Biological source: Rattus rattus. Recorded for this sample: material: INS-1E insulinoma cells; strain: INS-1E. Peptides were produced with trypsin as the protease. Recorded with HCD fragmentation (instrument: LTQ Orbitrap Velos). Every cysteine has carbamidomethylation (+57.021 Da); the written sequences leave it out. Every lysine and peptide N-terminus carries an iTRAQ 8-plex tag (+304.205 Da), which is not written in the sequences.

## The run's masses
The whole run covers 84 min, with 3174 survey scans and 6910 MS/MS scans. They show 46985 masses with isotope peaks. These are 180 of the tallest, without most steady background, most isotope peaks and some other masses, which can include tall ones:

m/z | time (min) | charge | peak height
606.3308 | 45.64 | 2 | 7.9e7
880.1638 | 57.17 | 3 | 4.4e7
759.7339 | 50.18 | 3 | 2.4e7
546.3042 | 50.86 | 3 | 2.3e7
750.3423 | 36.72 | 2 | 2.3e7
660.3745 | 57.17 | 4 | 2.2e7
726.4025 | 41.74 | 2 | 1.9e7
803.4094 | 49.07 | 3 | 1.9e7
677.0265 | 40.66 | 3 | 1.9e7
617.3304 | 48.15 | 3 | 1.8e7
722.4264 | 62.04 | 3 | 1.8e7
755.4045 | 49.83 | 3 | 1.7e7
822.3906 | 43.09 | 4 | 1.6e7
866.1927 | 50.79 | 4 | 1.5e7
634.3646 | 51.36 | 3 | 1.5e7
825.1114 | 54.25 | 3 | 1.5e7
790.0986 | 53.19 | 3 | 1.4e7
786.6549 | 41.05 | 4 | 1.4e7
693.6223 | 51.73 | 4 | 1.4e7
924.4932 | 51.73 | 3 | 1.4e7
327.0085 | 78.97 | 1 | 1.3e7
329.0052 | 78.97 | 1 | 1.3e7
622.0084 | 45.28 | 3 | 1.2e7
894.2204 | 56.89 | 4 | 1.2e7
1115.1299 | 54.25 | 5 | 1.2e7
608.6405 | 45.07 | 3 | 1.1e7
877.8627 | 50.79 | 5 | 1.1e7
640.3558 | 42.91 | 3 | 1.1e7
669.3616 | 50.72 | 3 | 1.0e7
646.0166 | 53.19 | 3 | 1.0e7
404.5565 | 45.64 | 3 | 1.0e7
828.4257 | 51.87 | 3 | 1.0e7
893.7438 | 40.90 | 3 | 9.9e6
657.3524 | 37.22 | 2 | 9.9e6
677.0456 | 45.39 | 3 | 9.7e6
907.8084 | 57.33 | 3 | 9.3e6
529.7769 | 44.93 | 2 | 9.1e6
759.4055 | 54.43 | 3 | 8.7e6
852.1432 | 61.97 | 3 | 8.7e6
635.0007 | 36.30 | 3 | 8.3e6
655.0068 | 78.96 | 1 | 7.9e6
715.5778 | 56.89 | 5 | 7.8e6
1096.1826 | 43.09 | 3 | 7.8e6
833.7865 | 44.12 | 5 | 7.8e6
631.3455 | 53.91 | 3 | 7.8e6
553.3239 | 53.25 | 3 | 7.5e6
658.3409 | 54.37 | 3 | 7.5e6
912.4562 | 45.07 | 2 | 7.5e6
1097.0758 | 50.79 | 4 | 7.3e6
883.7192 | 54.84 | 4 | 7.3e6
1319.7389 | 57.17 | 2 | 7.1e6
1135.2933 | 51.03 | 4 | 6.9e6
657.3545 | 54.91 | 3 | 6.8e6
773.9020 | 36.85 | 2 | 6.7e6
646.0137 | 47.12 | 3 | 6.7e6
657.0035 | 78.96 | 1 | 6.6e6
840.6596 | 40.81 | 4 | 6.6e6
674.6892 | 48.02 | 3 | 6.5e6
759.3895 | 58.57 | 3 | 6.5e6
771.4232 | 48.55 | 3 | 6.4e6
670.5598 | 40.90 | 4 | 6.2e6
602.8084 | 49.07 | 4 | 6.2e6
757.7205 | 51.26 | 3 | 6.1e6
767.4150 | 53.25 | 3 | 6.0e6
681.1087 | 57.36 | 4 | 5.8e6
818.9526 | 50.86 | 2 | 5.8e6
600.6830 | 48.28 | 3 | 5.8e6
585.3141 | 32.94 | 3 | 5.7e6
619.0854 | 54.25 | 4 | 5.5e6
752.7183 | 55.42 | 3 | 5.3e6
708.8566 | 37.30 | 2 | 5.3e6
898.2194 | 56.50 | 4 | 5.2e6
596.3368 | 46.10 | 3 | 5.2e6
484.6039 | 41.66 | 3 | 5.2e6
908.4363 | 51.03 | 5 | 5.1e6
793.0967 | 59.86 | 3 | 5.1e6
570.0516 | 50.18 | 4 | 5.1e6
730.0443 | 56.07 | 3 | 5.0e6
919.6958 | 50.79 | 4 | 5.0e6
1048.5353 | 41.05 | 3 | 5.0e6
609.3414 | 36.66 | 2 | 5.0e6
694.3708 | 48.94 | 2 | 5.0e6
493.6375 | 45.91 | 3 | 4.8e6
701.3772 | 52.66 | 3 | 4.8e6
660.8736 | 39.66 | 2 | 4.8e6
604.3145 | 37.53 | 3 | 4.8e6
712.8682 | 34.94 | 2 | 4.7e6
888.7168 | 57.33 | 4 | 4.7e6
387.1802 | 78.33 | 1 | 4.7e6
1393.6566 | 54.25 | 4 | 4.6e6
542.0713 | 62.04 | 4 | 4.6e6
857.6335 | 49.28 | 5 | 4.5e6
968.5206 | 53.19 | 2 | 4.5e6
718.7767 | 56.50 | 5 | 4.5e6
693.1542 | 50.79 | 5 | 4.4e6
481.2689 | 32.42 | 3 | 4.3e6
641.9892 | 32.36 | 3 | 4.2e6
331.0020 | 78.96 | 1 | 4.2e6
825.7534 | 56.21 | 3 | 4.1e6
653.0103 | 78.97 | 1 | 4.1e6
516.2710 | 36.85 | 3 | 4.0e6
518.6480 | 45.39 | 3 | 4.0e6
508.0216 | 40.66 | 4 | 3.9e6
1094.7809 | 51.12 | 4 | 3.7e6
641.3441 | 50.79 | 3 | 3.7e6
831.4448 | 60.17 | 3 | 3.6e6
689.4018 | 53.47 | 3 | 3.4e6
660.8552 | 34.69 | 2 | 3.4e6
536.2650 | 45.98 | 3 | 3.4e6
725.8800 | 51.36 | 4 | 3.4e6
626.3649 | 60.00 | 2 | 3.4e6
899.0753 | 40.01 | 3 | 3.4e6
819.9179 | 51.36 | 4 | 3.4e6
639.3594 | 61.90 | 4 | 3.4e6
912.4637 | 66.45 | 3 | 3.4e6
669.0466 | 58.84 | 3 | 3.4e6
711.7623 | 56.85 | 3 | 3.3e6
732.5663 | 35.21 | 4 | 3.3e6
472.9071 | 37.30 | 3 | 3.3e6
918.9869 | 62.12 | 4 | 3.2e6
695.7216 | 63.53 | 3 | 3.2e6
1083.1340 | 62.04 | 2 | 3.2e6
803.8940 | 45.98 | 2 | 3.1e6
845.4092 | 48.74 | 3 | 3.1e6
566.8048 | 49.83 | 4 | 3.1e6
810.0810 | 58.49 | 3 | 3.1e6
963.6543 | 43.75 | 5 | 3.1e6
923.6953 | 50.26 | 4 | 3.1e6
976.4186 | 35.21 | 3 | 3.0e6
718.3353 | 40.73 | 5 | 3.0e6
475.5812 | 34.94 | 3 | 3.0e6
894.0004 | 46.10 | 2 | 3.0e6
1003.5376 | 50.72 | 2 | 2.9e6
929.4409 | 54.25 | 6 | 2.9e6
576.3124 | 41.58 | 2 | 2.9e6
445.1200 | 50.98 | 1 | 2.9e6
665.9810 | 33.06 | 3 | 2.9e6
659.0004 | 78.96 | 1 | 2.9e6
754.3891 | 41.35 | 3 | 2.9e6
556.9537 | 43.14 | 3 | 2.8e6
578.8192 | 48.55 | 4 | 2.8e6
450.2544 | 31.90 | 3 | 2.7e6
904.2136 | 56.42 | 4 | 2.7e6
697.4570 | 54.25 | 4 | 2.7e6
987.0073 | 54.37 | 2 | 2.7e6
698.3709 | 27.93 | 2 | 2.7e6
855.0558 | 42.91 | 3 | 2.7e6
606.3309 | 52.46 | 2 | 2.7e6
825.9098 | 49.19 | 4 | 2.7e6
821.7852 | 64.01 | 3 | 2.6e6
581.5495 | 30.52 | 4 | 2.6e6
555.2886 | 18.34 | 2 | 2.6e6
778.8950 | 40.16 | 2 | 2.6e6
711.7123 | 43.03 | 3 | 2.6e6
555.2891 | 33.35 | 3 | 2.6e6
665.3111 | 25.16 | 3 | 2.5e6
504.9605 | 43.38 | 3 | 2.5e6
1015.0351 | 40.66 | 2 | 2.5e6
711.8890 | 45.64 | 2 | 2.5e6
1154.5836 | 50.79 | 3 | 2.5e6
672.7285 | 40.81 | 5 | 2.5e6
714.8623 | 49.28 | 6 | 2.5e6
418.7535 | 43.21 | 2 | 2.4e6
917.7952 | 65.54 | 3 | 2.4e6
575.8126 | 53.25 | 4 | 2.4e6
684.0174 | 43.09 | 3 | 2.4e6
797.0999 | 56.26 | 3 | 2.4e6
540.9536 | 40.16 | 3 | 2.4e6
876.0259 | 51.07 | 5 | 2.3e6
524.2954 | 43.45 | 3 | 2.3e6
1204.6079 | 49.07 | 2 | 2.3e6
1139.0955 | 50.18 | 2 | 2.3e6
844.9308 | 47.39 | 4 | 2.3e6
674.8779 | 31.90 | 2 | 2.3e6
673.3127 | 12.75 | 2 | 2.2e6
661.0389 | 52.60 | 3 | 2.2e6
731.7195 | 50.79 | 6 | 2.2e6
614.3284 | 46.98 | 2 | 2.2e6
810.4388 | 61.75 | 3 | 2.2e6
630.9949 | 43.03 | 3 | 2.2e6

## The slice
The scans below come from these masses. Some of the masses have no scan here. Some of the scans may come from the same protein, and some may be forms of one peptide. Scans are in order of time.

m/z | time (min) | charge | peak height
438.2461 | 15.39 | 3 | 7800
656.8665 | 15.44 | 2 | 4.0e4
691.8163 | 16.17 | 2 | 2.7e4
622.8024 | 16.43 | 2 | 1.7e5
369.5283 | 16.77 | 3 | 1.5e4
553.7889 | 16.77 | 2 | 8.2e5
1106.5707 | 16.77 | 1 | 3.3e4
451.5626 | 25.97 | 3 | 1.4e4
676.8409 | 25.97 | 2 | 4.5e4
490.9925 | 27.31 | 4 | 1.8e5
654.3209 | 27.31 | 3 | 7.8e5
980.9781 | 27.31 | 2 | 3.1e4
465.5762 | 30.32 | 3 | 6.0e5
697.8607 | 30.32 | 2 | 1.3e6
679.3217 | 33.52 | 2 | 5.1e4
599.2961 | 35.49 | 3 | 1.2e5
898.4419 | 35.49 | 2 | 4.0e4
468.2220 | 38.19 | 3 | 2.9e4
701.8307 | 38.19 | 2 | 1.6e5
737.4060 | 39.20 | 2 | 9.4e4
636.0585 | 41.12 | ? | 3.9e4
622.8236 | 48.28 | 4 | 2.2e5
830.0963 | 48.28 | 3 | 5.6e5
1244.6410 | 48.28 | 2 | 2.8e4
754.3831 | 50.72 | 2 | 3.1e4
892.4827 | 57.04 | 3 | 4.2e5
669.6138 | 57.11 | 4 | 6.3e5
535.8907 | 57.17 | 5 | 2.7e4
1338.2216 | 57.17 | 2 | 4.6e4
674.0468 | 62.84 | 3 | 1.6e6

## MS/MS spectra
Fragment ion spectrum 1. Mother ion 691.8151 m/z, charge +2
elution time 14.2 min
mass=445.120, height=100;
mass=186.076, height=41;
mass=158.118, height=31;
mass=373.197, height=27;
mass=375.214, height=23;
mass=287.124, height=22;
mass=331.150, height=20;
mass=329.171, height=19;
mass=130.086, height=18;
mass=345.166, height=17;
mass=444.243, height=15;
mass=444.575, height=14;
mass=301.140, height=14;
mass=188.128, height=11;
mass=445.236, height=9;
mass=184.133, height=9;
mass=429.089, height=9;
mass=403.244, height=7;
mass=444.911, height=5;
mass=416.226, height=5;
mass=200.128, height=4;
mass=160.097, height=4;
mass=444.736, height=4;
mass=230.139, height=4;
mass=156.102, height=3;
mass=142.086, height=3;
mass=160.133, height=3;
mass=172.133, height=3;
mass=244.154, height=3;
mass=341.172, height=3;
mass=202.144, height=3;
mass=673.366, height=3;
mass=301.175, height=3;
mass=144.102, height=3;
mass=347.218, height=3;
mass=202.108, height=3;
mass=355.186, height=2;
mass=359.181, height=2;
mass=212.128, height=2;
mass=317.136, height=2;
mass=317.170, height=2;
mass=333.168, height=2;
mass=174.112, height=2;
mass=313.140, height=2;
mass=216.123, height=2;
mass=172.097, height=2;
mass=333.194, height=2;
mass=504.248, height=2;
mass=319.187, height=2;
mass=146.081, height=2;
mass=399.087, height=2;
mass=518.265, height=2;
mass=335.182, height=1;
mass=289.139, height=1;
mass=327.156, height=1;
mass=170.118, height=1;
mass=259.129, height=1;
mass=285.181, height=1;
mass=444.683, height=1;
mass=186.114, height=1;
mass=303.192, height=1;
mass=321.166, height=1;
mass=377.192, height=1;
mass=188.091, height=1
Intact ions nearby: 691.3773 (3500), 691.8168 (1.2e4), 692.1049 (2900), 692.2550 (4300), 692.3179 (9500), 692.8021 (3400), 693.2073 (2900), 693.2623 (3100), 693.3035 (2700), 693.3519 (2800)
Assigned peaks: -
Rank 1: no confident match

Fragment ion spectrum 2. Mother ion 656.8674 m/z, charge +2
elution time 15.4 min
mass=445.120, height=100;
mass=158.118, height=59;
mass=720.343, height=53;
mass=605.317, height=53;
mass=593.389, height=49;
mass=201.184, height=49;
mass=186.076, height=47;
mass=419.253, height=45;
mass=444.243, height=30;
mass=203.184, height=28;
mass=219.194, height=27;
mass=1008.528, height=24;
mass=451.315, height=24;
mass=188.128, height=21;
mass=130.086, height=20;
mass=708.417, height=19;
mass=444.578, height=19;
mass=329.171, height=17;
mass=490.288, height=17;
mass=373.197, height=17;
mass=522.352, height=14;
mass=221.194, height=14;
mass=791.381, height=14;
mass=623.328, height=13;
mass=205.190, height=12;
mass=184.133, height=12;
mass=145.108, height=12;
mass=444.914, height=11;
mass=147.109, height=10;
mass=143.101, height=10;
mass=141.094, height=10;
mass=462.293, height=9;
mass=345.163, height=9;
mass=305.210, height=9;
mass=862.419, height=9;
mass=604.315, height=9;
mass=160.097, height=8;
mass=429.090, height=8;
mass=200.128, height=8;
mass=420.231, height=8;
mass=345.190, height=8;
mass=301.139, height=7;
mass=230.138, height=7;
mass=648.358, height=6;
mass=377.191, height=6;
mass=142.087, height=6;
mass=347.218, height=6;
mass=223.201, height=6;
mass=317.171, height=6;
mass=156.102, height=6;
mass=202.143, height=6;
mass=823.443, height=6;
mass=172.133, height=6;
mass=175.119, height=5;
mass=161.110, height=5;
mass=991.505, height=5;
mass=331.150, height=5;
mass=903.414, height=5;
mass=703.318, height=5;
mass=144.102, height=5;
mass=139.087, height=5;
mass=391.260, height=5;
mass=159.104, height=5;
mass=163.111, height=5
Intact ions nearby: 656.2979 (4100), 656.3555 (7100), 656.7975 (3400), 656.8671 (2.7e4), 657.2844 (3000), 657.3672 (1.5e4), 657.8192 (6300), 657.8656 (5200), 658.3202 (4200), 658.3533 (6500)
Assigned peaks: [(305.21, "whole tag"), (391.26, "a1"), (419.25, "b1"), (451.32, "y1"), (462.29, "a2"), (490.29, "b2"), (522.35, "y2"), (593.39, "y3"), (605.32, "b3"), (648.36, "parent-NH3²⁺"), (703.32, "b4-NH3"), (708.42, "y4"), (720.34, "b4"), (791.38, "b5"), (823.44, "y5"), (862.42, "b6")]
Rank 1: NADN(+0.98)AAK
Estimated confidence: confident
Protein: RNA transcription, translation and transport factor protein (Rtraf, Q6QI16, Rattus norvegicus)

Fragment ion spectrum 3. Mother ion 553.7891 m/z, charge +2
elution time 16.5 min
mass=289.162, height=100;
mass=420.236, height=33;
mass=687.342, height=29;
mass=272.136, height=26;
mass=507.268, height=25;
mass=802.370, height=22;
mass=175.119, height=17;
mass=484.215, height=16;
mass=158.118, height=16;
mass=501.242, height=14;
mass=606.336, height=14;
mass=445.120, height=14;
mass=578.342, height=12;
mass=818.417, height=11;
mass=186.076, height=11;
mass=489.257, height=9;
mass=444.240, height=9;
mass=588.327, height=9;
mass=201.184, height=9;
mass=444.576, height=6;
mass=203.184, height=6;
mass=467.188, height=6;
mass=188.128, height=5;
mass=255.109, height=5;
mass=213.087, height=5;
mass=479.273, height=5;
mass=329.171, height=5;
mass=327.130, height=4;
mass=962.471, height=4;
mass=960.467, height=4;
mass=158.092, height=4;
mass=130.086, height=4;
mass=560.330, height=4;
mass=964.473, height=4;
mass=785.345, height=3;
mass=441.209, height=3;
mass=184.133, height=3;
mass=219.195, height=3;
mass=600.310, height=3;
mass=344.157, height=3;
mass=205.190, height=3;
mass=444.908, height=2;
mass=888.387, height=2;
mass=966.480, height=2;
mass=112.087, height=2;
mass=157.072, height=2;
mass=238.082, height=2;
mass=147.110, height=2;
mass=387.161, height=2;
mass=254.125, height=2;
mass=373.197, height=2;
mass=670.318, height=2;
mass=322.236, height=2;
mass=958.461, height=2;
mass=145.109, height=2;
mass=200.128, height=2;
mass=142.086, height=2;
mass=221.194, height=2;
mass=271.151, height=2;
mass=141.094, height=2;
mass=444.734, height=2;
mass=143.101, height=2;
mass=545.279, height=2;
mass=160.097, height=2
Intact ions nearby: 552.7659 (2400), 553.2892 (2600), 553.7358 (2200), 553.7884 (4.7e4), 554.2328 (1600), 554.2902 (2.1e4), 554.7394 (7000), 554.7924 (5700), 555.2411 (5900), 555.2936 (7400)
Assigned peaks: [(112.09, "immonium R-NH3"), (158.09, "y1-NH3"), (175.12, "y1"), (213.09, "int(PD)"), (271.15, "y2-H2O"), (272.14, "y2-NH3"), (289.16, "y2"), (327.13, "int(PDN)"), (387.16, "y3-NH3"), (420.24, "b1"), (479.27, "a2"), (484.22, "y4-NH3"), (489.26, "b2-H2O"), (501.24, "y4"), (507.27, "b2"), (545.28, "parent-NH3²⁺"), (578.34, "a3"), (588.33, "b3-H2O"), (600.31, "y5"), (606.34, "b3"), (670.32, "y6-NH3"), (687.34, "y6"), (818.42, "b5")]
Rank 1: DSVPDNR
Estimated confidence: confident
Protein: RNA transcription, translation and transport factor protein (Rtraf, Q6QI16, Rattus norvegicus)

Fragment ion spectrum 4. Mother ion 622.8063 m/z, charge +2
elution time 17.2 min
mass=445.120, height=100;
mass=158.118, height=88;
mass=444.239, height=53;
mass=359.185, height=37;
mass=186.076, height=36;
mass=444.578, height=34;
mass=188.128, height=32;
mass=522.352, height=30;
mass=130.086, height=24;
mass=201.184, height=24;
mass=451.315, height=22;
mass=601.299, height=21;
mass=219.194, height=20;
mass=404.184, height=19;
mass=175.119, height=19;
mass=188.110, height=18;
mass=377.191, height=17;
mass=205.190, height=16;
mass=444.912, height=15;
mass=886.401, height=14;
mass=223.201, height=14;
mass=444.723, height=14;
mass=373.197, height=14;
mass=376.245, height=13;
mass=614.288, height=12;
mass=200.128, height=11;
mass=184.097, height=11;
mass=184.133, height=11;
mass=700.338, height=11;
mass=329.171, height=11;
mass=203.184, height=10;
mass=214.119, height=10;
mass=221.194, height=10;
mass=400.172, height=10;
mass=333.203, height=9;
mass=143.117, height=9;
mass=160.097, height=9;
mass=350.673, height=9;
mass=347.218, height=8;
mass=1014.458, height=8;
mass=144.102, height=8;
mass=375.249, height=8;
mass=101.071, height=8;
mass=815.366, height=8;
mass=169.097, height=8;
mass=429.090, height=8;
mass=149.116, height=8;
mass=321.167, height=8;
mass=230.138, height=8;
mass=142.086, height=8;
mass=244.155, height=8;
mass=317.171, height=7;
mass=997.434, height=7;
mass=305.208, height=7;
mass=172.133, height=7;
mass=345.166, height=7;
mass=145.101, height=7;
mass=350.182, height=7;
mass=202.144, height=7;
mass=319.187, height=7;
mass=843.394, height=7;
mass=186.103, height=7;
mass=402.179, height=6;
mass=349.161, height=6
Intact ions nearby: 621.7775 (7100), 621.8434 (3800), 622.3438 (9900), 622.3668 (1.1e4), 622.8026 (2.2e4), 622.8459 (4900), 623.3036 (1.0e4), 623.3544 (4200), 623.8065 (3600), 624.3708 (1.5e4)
Assigned peaks: -
Rank 1: unassigned

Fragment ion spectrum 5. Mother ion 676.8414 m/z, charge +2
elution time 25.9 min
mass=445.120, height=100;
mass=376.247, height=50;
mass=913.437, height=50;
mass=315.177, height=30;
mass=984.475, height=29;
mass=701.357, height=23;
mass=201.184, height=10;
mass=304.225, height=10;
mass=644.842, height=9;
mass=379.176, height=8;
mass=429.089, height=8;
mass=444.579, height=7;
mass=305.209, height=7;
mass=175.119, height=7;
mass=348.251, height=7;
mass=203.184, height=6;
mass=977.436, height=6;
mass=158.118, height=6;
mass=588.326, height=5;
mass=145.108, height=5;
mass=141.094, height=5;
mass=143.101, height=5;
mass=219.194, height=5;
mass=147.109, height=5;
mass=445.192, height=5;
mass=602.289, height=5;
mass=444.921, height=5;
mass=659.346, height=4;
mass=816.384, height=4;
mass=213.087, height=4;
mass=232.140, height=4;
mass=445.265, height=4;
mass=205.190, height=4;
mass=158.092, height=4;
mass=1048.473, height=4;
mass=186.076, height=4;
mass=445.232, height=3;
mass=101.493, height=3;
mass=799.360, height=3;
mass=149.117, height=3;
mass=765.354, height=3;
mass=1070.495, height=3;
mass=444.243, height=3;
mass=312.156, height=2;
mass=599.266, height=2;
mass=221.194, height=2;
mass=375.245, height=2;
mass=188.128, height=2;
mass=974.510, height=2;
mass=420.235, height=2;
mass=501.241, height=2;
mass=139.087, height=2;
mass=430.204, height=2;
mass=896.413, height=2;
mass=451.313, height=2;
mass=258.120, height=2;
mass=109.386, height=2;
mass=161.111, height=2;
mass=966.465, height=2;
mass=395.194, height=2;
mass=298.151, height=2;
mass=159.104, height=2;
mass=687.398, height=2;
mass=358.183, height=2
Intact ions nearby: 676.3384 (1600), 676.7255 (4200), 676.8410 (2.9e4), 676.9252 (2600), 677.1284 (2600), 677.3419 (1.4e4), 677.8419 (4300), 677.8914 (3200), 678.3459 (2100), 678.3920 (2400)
Assigned peaks: [(158.09, "y1-NH3"), (175.12, "y1"), (232.14, "y2"), (305.21, "whole tag"), (315.18, "y3-CH4SO"), (348.25, "a1"), (376.25, "b1"), (379.18, "y3"), (430.20, "y4-CH4SO"), (501.24, "y5-CH4SO"), (588.33, "b3"), (602.29, "y6-CH4SO"), (644.84, "parent-CH4SO²⁺"), (687.40, "b4"), (701.36, "y7-CH4SO"), (765.35, "y7"), (816.38, "y8-CH4SO"), (913.44, "y9-CH4SO"), (974.51, "b7"), (977.44, "y9")]
Rank 1: APDVTADM(+15.99)GR
Estimated confidence: confident
Protein: Alpha-mannosidase 2C1 (Man2c1, P21139, Rattus norvegicus)

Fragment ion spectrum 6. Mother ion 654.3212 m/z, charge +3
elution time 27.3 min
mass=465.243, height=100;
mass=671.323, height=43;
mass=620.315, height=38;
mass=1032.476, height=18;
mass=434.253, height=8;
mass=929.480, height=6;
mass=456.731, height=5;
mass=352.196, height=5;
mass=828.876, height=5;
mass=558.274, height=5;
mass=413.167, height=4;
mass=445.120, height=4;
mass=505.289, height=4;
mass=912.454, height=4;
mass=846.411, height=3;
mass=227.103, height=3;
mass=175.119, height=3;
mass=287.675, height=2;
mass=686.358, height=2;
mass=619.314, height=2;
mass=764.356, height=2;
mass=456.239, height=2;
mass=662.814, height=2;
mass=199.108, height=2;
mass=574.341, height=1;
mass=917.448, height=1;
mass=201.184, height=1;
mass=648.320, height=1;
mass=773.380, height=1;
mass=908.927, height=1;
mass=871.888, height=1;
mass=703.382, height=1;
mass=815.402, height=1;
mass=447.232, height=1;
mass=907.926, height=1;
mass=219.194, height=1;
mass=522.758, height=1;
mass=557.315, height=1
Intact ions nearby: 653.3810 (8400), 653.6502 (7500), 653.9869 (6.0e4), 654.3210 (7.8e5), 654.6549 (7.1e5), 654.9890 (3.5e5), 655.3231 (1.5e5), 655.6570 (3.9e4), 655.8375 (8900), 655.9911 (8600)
Assigned peaks: [(175.12, "y1"), (199.11, "int(PE-CO)"), (227.10, "int(PE)"), (287.68, "y5²⁺"), (352.20, "y6²⁺"), (413.17, "int(ADPE)"), (434.25, "b1"), (456.24, "y8-H2O²⁺"), (456.73, "y8-NH3²⁺"), (465.24, "y8²⁺"), (505.29, "b2"), (522.76, "y9²⁺"), (557.32, "y5-NH3"), (558.27, "y10²⁺"), (574.34, "y5"), (620.32, "b3"), (648.32, "parent-H2O³⁺"), (662.81, "y12-NH3²⁺"), (671.32, "y12²⁺"), (686.36, "y6-NH3"), (703.38, "y6"), (764.36, "y14²⁺"), (815.40, "y7-NH3"), (846.41, "b5"), (912.45, "y8-NH3"), (917.45, "b6"), (929.48, "y8"), (1032.48, "b7")]
Rank 1: EADPEADPEEATRAR
Estimated confidence: confident
Protein: Protein AATF (Aatf, Q9QYW0, Rattus norvegicus)

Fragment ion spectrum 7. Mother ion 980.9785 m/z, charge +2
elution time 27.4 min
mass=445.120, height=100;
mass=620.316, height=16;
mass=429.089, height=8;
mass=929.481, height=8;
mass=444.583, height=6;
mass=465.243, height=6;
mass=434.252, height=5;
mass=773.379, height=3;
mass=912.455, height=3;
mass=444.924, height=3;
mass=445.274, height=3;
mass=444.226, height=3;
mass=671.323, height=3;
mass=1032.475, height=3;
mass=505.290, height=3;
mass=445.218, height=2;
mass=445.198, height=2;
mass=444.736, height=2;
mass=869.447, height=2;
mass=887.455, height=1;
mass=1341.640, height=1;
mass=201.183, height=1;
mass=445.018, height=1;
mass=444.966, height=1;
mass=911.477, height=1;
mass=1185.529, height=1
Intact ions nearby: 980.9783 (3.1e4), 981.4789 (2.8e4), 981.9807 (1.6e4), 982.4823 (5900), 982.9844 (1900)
Same neutral mass as scan 6, at another charge and at about the same time. The peaks in common include scan 6's b1, b2, b3, b7, y8, y8²⁺ and y12²⁺.
Assigned peaks: [(434.25, "b1"), (465.24, "y8²⁺"), (505.29, "b2"), (620.32, "b3"), (671.32, "y12²⁺"), (911.48, "y8-H2O"), (912.46, "y8-NH3"), (929.48, "y8"), (1032.48, "b7"), (1341.64, "y12")]
Rank 1: EADPEADPEEATRAR
Estimated confidence: fairly confident
Protein: Protein AATF (Aatf, Q9QYW0, Rattus norvegicus)

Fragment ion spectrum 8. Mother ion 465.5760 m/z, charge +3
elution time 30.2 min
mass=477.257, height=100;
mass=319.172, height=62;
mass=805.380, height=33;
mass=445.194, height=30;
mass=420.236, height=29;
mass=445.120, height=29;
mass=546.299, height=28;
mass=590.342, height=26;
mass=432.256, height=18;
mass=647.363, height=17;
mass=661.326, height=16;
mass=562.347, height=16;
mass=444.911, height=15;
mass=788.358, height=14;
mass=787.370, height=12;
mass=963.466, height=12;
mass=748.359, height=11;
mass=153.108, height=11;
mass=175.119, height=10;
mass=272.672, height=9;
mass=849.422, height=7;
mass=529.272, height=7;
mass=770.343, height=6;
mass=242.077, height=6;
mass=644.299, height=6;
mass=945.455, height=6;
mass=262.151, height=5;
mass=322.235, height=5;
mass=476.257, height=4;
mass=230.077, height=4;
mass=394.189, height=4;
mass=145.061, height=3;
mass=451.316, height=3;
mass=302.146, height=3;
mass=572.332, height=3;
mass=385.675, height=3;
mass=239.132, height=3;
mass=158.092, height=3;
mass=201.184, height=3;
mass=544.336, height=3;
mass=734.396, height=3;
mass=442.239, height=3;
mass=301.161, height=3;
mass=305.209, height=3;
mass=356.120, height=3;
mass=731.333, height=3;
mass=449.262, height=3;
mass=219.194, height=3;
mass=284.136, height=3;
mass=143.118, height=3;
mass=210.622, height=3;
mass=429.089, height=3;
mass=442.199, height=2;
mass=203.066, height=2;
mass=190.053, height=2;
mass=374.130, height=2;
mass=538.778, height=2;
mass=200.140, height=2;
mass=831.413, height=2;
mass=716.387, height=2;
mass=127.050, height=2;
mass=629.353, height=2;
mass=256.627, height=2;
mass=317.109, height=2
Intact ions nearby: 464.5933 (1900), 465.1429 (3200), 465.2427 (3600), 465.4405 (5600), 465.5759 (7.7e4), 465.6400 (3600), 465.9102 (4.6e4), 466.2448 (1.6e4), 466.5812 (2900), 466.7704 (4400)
Assigned peaks: [(127.05, "int(GS-H2O)"), (145.06, "int(GS)"), (158.09, "y1-NH3"), (175.12, "y1"), (203.07, "int(SD)"), (230.08, "int(DN)"), (262.15, "y2"), (301.16, "y3-H2O"), (302.15, "y3-NH3"), (305.21, "whole tag"), (317.11, "int(SDN)"), (319.17, "y3"), (374.13, "int(GSDN)"), (394.19, "y8-H2O²⁺"), (420.24, "b1"), (432.26, "y4"), (449.26, "a2"), (477.26, "b2"), (529.27, "y5-NH3"), (546.30, "y5"), (562.35, "a3"), (572.33, "b3-H2O"), (590.34, "b3"), (629.35, "b4-H2O"), (644.30, "y6-NH3"), (647.36, "b4"), (661.33, "y6"), (716.39, "b5-H2O"), (731.33, "y7-NH3"), (734.40, "b5"), (748.36, "y7"), (787.37, "y8-H2O"), (788.36, "y8-NH3"), (805.38, "y8"), (831.41, "b6-H2O"), (849.42, "b6"), (945.46, "b7-H2O"), (963.47, "b7")]
Rank 1: DGLGSDNIGSR
Estimated confidence: confident
Protein: RNA-binding protein 10 (Rbm10, A6JZT6, Rattus norvegicus)

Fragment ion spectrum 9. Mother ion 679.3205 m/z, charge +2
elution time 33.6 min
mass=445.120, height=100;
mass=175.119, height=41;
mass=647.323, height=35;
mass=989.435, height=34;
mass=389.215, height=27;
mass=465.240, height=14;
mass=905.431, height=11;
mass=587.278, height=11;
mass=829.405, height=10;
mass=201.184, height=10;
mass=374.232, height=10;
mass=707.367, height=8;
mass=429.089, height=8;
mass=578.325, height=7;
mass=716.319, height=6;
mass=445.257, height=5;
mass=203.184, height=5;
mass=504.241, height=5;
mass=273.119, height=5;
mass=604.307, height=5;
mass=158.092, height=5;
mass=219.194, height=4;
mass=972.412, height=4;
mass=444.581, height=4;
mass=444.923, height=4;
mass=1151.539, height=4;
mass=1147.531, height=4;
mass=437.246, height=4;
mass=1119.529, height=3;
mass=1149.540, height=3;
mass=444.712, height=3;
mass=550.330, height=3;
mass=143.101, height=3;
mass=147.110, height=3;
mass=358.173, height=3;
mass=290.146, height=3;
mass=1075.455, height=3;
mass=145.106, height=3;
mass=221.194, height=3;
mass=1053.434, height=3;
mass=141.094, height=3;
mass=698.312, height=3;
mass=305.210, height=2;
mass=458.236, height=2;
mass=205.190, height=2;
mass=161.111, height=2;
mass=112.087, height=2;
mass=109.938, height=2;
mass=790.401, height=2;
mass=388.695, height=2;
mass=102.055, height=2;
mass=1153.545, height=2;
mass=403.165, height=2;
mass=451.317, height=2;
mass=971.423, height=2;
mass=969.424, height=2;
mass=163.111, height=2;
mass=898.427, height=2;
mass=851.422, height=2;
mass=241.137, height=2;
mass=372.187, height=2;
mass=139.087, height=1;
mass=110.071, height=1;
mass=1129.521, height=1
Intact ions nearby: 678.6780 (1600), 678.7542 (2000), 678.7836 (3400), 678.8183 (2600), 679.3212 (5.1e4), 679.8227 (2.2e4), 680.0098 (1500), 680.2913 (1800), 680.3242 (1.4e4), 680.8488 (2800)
Assigned peaks: [(102.06, "immonium E"), (112.09, "immonium R-NH3"), (158.09, "y1-NH3"), (175.12, "y1"), (273.12, "y2-NH3"), (290.15, "y2"), (305.21, "whole tag"), (372.19, "y3-NH3"), (389.22, "y3"), (437.25, "a1"), (465.24, "b1"), (504.24, "y4"), (550.33, "a2"), (578.33, "b2"), (587.28, "y5-CH4SO"), (647.32, "parent-CH4SO²⁺"), (707.37, "b3"), (716.32, "y6-CH4SO"), (790.40, "b4-CH4SO"), (829.41, "y7-CH4SO"), (905.43, "b5-CH4SO"), (969.42, "b5"), (1119.53, "b7-CH4SO")]
Rank 1: CLEM(+15.99)DVDR
Estimated confidence: confident
Protein: Serine/threonine-protein kinase PAK 3 (Pak3, Q62829, Rattus norvegicus)

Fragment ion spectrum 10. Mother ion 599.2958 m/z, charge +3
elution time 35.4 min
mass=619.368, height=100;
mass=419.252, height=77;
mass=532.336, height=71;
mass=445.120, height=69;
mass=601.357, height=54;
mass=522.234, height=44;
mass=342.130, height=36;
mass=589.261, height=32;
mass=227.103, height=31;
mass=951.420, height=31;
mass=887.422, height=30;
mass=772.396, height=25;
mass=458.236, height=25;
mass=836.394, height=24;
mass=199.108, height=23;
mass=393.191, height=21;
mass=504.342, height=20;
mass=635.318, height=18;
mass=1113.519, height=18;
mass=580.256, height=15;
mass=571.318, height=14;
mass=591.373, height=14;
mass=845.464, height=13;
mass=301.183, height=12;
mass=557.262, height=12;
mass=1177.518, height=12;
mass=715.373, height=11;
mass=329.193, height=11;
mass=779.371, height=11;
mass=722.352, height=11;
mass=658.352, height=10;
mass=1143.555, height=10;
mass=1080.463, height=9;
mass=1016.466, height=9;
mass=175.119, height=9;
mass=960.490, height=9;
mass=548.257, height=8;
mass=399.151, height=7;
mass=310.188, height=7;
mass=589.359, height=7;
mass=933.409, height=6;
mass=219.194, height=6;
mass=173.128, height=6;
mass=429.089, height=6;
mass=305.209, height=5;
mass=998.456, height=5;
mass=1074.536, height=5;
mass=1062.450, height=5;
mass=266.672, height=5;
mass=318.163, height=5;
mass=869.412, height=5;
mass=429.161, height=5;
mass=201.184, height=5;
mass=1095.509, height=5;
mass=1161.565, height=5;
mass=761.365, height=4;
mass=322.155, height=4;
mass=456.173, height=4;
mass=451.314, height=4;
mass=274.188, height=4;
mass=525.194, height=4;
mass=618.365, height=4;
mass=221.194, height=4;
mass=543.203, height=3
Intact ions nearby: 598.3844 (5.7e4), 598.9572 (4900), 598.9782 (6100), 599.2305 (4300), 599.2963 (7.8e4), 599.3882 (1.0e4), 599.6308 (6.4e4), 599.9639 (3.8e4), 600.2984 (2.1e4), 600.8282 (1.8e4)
Assigned peaks: [(175.12, "y1"), (199.11, "int(PE-CO)"), (227.10, "int(PE)"), (305.21, "whole tag"), (318.16, "y5²⁺"), (322.16, "y2"), (329.19, "y3-CH4SO"), (342.13, "int(PED)"), (393.19, "y3"), (399.15, "int(PEDG)"), (419.25, "b1"), (429.16, "int(SPED)"), (456.17, "int(PEDGG)"), (458.24, "y4-CH4SO"), (504.34, "a2"), (522.23, "y4"), (532.34, "b2"), (543.20, "int(PEDGGS)"), (557.26, "y11-CH4SO²⁺"), (571.32, "y5-CH4SO"), (580.26, "y11-H2O²⁺"), (589.26, "y11²⁺"), (591.37, "a3"), (601.36, "b3-H2O"), (619.37, "b3"), (635.32, "y5"), (658.35, "y6-CH4SO"), (715.37, "y7-CH4SO"), (722.35, "y6"), (761.37, "y7-H2O"), (772.40, "y8-CH4SO"), (779.37, "y7"), (836.39, "y8"), (845.46, "b5"), (887.42, "y9-CH4SO"), (933.41, "y9-H2O"), (951.42, "y9"), (960.49, "b6"), (1016.47, "y10-CH4SO"), (1062.45, "y10-H2O"), (1074.54, "b8"), (1080.46, "y10"), (1113.52, "y11-CH4SO"), (1143.56, "b9-H2O"), (1161.57, "b9"), (1177.52, "y11")]
Rank 1: NLSPEDGGSIEAM(+15.99)R
Estimated confidence: confident
Protein: WD repeat domain 36 (Wdr36, F1MA04, Rattus norvegicus)

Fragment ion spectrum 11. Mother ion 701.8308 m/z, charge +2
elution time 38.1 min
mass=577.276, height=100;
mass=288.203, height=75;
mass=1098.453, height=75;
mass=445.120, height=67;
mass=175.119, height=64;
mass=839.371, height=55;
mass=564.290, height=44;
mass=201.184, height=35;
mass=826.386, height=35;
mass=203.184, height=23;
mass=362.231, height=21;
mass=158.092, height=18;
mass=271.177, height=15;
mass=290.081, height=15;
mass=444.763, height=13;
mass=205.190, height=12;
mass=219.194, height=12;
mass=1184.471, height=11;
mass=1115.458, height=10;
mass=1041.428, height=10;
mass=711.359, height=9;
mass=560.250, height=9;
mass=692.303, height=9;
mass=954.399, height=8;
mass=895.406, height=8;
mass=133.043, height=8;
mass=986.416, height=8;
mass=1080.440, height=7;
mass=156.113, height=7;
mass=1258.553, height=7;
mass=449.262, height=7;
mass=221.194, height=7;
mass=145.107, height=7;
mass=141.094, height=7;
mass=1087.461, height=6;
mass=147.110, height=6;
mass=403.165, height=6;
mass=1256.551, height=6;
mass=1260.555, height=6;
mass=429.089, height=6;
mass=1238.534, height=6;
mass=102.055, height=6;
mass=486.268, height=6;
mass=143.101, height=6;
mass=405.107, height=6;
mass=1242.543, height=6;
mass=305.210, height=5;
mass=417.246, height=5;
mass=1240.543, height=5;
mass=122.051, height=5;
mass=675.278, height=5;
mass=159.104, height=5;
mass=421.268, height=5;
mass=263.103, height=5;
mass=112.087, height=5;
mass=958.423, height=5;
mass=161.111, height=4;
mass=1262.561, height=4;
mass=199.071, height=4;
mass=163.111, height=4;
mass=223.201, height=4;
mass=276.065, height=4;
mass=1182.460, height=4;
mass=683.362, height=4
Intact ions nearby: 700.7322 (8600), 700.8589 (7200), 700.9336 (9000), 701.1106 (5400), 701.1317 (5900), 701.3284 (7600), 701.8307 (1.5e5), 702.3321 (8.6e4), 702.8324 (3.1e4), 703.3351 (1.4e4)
Assigned peaks: [(102.06, "immonium E"), (112.09, "immonium R-NH3"), (133.04, "immonium C(cam)"), (158.09, "y1-NH3"), (175.12, "y1"), (263.10, "int(DF)"), (271.18, "y2-NH3"), (276.07, "int(DC)"), (288.20, "y2"), (290.08, "int(CE)"), (305.21, "whole tag"), (362.23, "b1"), (403.17, "int(CEL)"), (405.11, "int(DCE)"), (417.25, "y3"), (421.27, "a2"), (449.26, "b2"), (560.25, "y4-NH3"), (564.29, "b3"), (577.28, "y4"), (675.28, "y5-NH3"), (683.36, "a4"), (692.30, "y5"), (711.36, "b4"), (826.39, "b5"), (839.37, "y6"), (954.40, "y7"), (958.42, "a6"), (986.42, "b6"), (1041.43, "y8"), (1087.46, "a7"), (1115.46, "b7")]
Rank 1: GSDFDCELR
Estimated confidence: confident
Protein: Heterogeneous nuclear ribonucleoprotein K (Hnrnpk, P61980, Rattus norvegicus)

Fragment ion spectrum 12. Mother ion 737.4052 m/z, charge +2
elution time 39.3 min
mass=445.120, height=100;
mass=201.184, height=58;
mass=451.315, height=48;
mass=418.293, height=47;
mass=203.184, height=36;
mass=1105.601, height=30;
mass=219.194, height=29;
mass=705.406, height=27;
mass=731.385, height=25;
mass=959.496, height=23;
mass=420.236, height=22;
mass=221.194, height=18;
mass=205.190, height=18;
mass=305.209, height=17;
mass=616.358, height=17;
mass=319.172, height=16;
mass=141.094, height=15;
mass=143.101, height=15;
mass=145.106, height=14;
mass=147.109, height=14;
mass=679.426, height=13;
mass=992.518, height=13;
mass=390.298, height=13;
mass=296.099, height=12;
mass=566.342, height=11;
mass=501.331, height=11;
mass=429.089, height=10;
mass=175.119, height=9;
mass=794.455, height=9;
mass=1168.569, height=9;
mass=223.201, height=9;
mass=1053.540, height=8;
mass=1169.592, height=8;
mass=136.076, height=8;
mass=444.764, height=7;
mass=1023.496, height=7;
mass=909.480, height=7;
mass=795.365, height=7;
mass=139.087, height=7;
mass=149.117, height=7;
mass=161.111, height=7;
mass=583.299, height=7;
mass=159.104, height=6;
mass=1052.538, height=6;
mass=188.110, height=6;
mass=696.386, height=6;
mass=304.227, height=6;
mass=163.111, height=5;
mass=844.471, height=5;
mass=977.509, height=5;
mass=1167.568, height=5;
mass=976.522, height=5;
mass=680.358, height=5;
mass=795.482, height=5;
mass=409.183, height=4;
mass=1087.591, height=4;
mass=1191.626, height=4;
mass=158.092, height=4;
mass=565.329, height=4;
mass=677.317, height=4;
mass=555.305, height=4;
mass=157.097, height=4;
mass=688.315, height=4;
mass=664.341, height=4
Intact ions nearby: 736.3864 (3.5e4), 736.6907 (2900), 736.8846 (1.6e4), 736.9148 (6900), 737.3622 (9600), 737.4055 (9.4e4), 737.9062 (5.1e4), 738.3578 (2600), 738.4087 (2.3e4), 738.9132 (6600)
Assigned peaks: [(305.21, "whole tag"), (390.30, "a1"), (418.29, "b1"), (451.32, "y1"), (501.33, "b2-CH4SO"), (565.33, "b2"), (566.34, "y2"), (616.36, "b3-CH4SO"), (679.43, "y3"), (680.36, "b3"), (705.41, "parent-CH4SO²⁺"), (731.39, "b4-CH4SO"), (794.46, "y4"), (844.47, "b5-CH4SO"), (909.48, "y5"), (959.50, "b6-CH4SO"), (992.52, "y6-CH4SO"), (1023.50, "b6")]
Rank 1: LM(+15.99)DDLDK
Estimated confidence: leaning
Lower-ranked matches: LM(+15.99)DDIDK, doubtful
Mass alone cannot separate the I and L versions.
Protein: Calmodulin regulated spectrin-associated protein family, member 3 (Camsap3, A0A8I6AHT4, Rattus norvegicus)

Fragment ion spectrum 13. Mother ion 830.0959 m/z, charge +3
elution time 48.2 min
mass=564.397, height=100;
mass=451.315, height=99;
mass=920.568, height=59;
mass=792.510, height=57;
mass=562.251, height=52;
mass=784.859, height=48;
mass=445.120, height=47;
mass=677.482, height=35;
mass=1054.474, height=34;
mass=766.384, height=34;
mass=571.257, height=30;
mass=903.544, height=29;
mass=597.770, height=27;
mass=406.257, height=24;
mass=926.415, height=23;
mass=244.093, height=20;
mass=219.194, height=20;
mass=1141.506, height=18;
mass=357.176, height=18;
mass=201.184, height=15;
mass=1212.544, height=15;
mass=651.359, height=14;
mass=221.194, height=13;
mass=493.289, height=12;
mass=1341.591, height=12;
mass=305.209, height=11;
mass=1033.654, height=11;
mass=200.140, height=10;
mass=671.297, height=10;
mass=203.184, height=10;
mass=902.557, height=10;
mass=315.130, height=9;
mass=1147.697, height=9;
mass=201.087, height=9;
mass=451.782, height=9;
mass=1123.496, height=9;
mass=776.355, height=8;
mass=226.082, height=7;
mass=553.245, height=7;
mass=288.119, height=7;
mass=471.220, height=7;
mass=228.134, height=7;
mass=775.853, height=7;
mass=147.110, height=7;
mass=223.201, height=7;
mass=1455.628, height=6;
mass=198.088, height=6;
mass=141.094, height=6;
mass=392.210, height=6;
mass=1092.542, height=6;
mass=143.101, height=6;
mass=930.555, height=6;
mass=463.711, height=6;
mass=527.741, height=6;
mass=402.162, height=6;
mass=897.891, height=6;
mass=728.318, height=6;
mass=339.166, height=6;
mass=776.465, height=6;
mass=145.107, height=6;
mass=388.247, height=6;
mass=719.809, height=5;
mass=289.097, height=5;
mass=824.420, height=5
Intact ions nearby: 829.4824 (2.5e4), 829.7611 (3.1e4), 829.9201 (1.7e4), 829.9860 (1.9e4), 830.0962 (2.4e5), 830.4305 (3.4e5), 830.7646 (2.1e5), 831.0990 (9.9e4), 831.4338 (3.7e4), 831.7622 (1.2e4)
Assigned peaks: [(200.14, "int(NI-CO)"), (201.09, "int(AE)"), (226.08, "int(EN-H2O)"), (228.13, "int(NI)"), (244.09, "int(EN)"), (288.12, "int(SAE)"), (289.10, "int(CQ)"), (305.21, "whole tag"), (315.13, "int(AEN)"), (339.17, "int(ENI-H2O)"), (357.18, "int(ENI)"), (388.25, "y4-NH3²⁺"), (402.16, "int(SAEN)"), (406.26, "b1"), (451.32, "y1"), (451.78, "y5-H2O²⁺"), (471.22, "int(NIQD)"), (493.29, "b2"), (564.40, "y2"), (651.36, "b4"), (677.48, "y3"), (766.38, "b5"), (792.51, "y4"), (824.42, "parent-NH3³⁺"), (902.56, "y5-H2O"), (903.54, "y5-NH3"), (920.57, "y5"), (926.42, "b6"), (1033.65, "y6"), (1054.47, "b7"), (1123.50, "b8-H2O"), (1141.51, "b8"), (1147.70, "y7"), (1212.54, "b9"), (1341.59, "b10"), (1455.63, "b11")]
Rank 1: TSASDCQSAENIQDILK
Estimated confidence: confident
Protein: a variant or close relative of Golgin subfamily A member 2 (Golga2, Q62839, Rattus norvegicus)

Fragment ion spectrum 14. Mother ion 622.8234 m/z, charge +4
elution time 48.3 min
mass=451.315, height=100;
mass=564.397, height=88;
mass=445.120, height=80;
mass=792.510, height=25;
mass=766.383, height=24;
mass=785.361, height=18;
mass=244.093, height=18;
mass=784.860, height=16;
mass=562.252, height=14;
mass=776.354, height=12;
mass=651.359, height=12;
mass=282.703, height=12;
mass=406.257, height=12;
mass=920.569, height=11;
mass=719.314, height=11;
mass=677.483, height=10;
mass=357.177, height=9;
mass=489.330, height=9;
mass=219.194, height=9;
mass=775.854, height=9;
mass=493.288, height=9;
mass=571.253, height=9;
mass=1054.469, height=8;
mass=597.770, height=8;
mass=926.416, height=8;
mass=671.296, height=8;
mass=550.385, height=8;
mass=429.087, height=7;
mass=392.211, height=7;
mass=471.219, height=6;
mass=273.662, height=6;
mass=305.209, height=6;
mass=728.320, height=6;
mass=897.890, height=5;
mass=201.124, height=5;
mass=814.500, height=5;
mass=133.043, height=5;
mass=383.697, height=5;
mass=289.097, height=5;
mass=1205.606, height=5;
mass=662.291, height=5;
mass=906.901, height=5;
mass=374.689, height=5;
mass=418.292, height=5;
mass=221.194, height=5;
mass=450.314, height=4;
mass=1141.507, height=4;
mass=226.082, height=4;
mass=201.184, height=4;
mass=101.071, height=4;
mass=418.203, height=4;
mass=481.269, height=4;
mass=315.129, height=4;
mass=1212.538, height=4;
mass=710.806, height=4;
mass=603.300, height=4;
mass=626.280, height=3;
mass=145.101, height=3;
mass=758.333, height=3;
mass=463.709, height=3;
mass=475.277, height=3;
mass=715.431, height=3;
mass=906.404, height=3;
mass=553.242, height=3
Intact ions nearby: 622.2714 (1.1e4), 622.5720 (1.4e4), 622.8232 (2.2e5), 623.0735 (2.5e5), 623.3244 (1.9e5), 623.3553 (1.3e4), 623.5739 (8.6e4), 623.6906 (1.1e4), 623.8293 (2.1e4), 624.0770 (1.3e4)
The same neutral mass as scan 13, at another charge and at about the same time. Shared peaks include scan 13's b7, b8, b9, y1, y2, y3, y4 and y5.
Assigned peaks: [(101.07, "immonium Q"), (133.04, "immonium C(cam)"), (226.08, "int(EN-H2O)"), (244.09, "int(EN)"), (282.70, "y2²⁺"), (289.10, "int(CQ)"), (305.21, "whole tag"), (315.13, "int(AEN)"), (357.18, "int(ENI)"), (406.26, "b1"), (451.32, "y1"), (471.22, "int(NIQD)"), (475.28, "b2-H2O"), (493.29, "b2"), (564.40, "y2"), (651.36, "b4"), (677.48, "y3"), (766.38, "b5"), (792.51, "y4"), (920.57, "y5"), (926.42, "b6"), (1054.47, "b7"), (1141.51, "b8"), (1212.54, "b9")]
Rank 1: TSASDCQSAENIQDILK
Estimated confidence: confident
Protein: a variant or close relative of Golgin subfamily A member 2 (Golga2, Q62839, Rattus norvegicus)

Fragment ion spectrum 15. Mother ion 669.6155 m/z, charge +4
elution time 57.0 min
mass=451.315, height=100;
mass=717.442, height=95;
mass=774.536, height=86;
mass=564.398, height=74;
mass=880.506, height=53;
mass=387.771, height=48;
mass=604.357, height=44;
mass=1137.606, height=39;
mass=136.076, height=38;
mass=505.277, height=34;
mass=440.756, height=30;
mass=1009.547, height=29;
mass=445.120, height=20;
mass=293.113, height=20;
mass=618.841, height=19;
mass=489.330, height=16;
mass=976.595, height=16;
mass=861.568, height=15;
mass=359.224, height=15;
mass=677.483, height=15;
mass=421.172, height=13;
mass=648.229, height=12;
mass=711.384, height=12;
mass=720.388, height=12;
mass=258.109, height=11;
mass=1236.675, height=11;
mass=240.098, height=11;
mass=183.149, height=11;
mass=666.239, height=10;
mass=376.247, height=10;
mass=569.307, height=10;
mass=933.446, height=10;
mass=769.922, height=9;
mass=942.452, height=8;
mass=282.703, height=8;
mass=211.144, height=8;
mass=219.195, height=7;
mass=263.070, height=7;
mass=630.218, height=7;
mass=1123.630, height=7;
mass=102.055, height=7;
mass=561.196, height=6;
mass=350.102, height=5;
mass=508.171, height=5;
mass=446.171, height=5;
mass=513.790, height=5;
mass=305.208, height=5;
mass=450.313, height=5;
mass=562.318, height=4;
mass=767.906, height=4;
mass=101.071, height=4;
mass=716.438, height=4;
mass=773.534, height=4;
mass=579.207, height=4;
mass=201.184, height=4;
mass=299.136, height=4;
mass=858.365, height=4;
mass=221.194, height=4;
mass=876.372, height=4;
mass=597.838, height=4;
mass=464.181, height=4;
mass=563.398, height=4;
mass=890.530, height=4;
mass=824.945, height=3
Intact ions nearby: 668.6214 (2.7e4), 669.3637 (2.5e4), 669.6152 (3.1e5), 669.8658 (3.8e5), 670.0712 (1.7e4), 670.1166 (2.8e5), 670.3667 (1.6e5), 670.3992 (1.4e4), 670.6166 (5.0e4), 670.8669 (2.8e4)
Assigned peaks: [(101.07, "immonium Q"), (102.06, "immonium E"), (136.08, "immonium Y"), (183.15, "int(PL-CO)"), (211.14, "int(PL)"), (240.10, "int(EQ-H2O)"), (258.11, "int(EQ)"), (263.07, "int(M(+15.99)D)"), (282.70, "y2²⁺"), (293.11, "int(YE)"), (305.21, "whole tag"), (350.10, "int(M(+15.99)DS)"), (376.25, "b1"), (387.77, "y4²⁺"), (421.17, "int(YEQ)"), (451.32, "y1"), (489.33, "b2"), (562.32, "y7²⁺"), (564.40, "y2"), (597.84, "y8²⁺"), (604.36, "b3"), (677.48, "y3"), (711.38, "y11-H2O²⁺"), (717.44, "b4"), (720.39, "y11²⁺"), (769.92, "y12²⁺"), (774.54, "y4"), (824.95, "y13-H2O²⁺"), (861.57, "y5"), (880.51, "b5"), (976.60, "y6"), (1009.55, "b6"), (1123.63, "y7"), (1137.61, "b7"), (1236.68, "b8")]
Rank 1: AIDIYEQVGTSAM(+15.99)DSPLLK
Estimated confidence: confident
Protein: Alpha-soluble NSF attachment protein (Napa, P54921, Rattus norvegicus)

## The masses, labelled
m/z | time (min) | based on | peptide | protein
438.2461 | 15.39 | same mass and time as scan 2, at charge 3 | NADN(+0.98)AAK | Rtraf
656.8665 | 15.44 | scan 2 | NADN(+0.98)AAK | Rtraf
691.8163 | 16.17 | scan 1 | unknown | -
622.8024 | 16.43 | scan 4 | unknown | -
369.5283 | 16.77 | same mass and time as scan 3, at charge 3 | DSVPDNR | Rtraf
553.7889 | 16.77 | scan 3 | DSVPDNR | Rtraf
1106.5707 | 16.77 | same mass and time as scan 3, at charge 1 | DSVPDNR | Rtraf
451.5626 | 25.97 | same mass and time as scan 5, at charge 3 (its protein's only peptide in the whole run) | APDVTADM(+15.99)GR | Man2c1 (rests on one peptide)
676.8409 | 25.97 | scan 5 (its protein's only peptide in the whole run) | APDVTADM(+15.99)GR | Man2c1 (rests on one peptide)
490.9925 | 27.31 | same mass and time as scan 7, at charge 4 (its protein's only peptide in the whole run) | EADPEADPEEATRAR | Aatf (rests on one peptide)
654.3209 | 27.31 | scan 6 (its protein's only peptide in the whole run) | EADPEADPEEATRAR | Aatf (rests on one peptide)
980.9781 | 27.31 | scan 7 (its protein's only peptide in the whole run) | EADPEADPEEATRAR | Aatf (rests on one peptide)
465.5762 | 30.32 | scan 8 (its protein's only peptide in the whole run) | DGLGSDNIGSR | Rbm10 (rests on one peptide)
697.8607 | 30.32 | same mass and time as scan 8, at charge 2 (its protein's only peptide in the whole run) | DGLGSDNIGSR | Rbm10 (rests on one peptide)
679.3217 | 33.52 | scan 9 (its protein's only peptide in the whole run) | CLEM(+15.99)DVDR | Pak3 (rests on one peptide)
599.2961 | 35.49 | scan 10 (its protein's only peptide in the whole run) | NLSPEDGGSIEAM(+15.99)R | Wdr36 (rests on one peptide)
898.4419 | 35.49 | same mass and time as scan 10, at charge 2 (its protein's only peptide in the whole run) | NLSPEDGGSIEAM(+15.99)R | Wdr36 (rests on one peptide)
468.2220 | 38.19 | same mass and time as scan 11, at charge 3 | GSDFDCELR | Hnrnpk
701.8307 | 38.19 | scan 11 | GSDFDCELR | Hnrnpk
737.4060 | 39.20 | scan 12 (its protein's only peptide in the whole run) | LM(+15.99)DDLDK (I or L uncertain) | Camsap3 (rests on one peptide)
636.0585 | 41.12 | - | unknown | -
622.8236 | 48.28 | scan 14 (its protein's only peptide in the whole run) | TSASDCQSAENIQDILK | a variant or close relative of Golga2 (rests on one peptide)
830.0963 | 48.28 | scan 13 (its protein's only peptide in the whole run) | TSASDCQSAENIQDILK | a variant or close relative of Golga2 (rests on one peptide)
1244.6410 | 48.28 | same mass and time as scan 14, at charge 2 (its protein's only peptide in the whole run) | TSASDCQSAENIQDILK | a variant or close relative of Golga2 (rests on one peptide)
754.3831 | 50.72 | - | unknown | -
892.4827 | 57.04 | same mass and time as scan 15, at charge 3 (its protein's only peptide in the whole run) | AIDIYEQVGTSAM(+15.99)DSPLLK | Napa (rests on one peptide)
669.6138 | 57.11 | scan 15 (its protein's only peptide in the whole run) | AIDIYEQVGTSAM(+15.99)DSPLLK | Napa (rests on one peptide)
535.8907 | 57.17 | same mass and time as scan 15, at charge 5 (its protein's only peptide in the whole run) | AIDIYEQVGTSAM(+15.99)DSPLLK | Napa (rests on one peptide)
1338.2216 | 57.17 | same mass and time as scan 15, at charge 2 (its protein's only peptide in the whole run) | AIDIYEQVGTSAM(+15.99)DSPLLK | Napa (rests on one peptide)
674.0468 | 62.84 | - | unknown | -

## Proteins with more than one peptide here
- Scans 2 and 3: 2 peptides of RNA transcription, translation and transport factor protein (Rtraf, Q6QI16, Rattus norvegicus). These scans cover residues 153-159 and 161-167 of its 296 residues.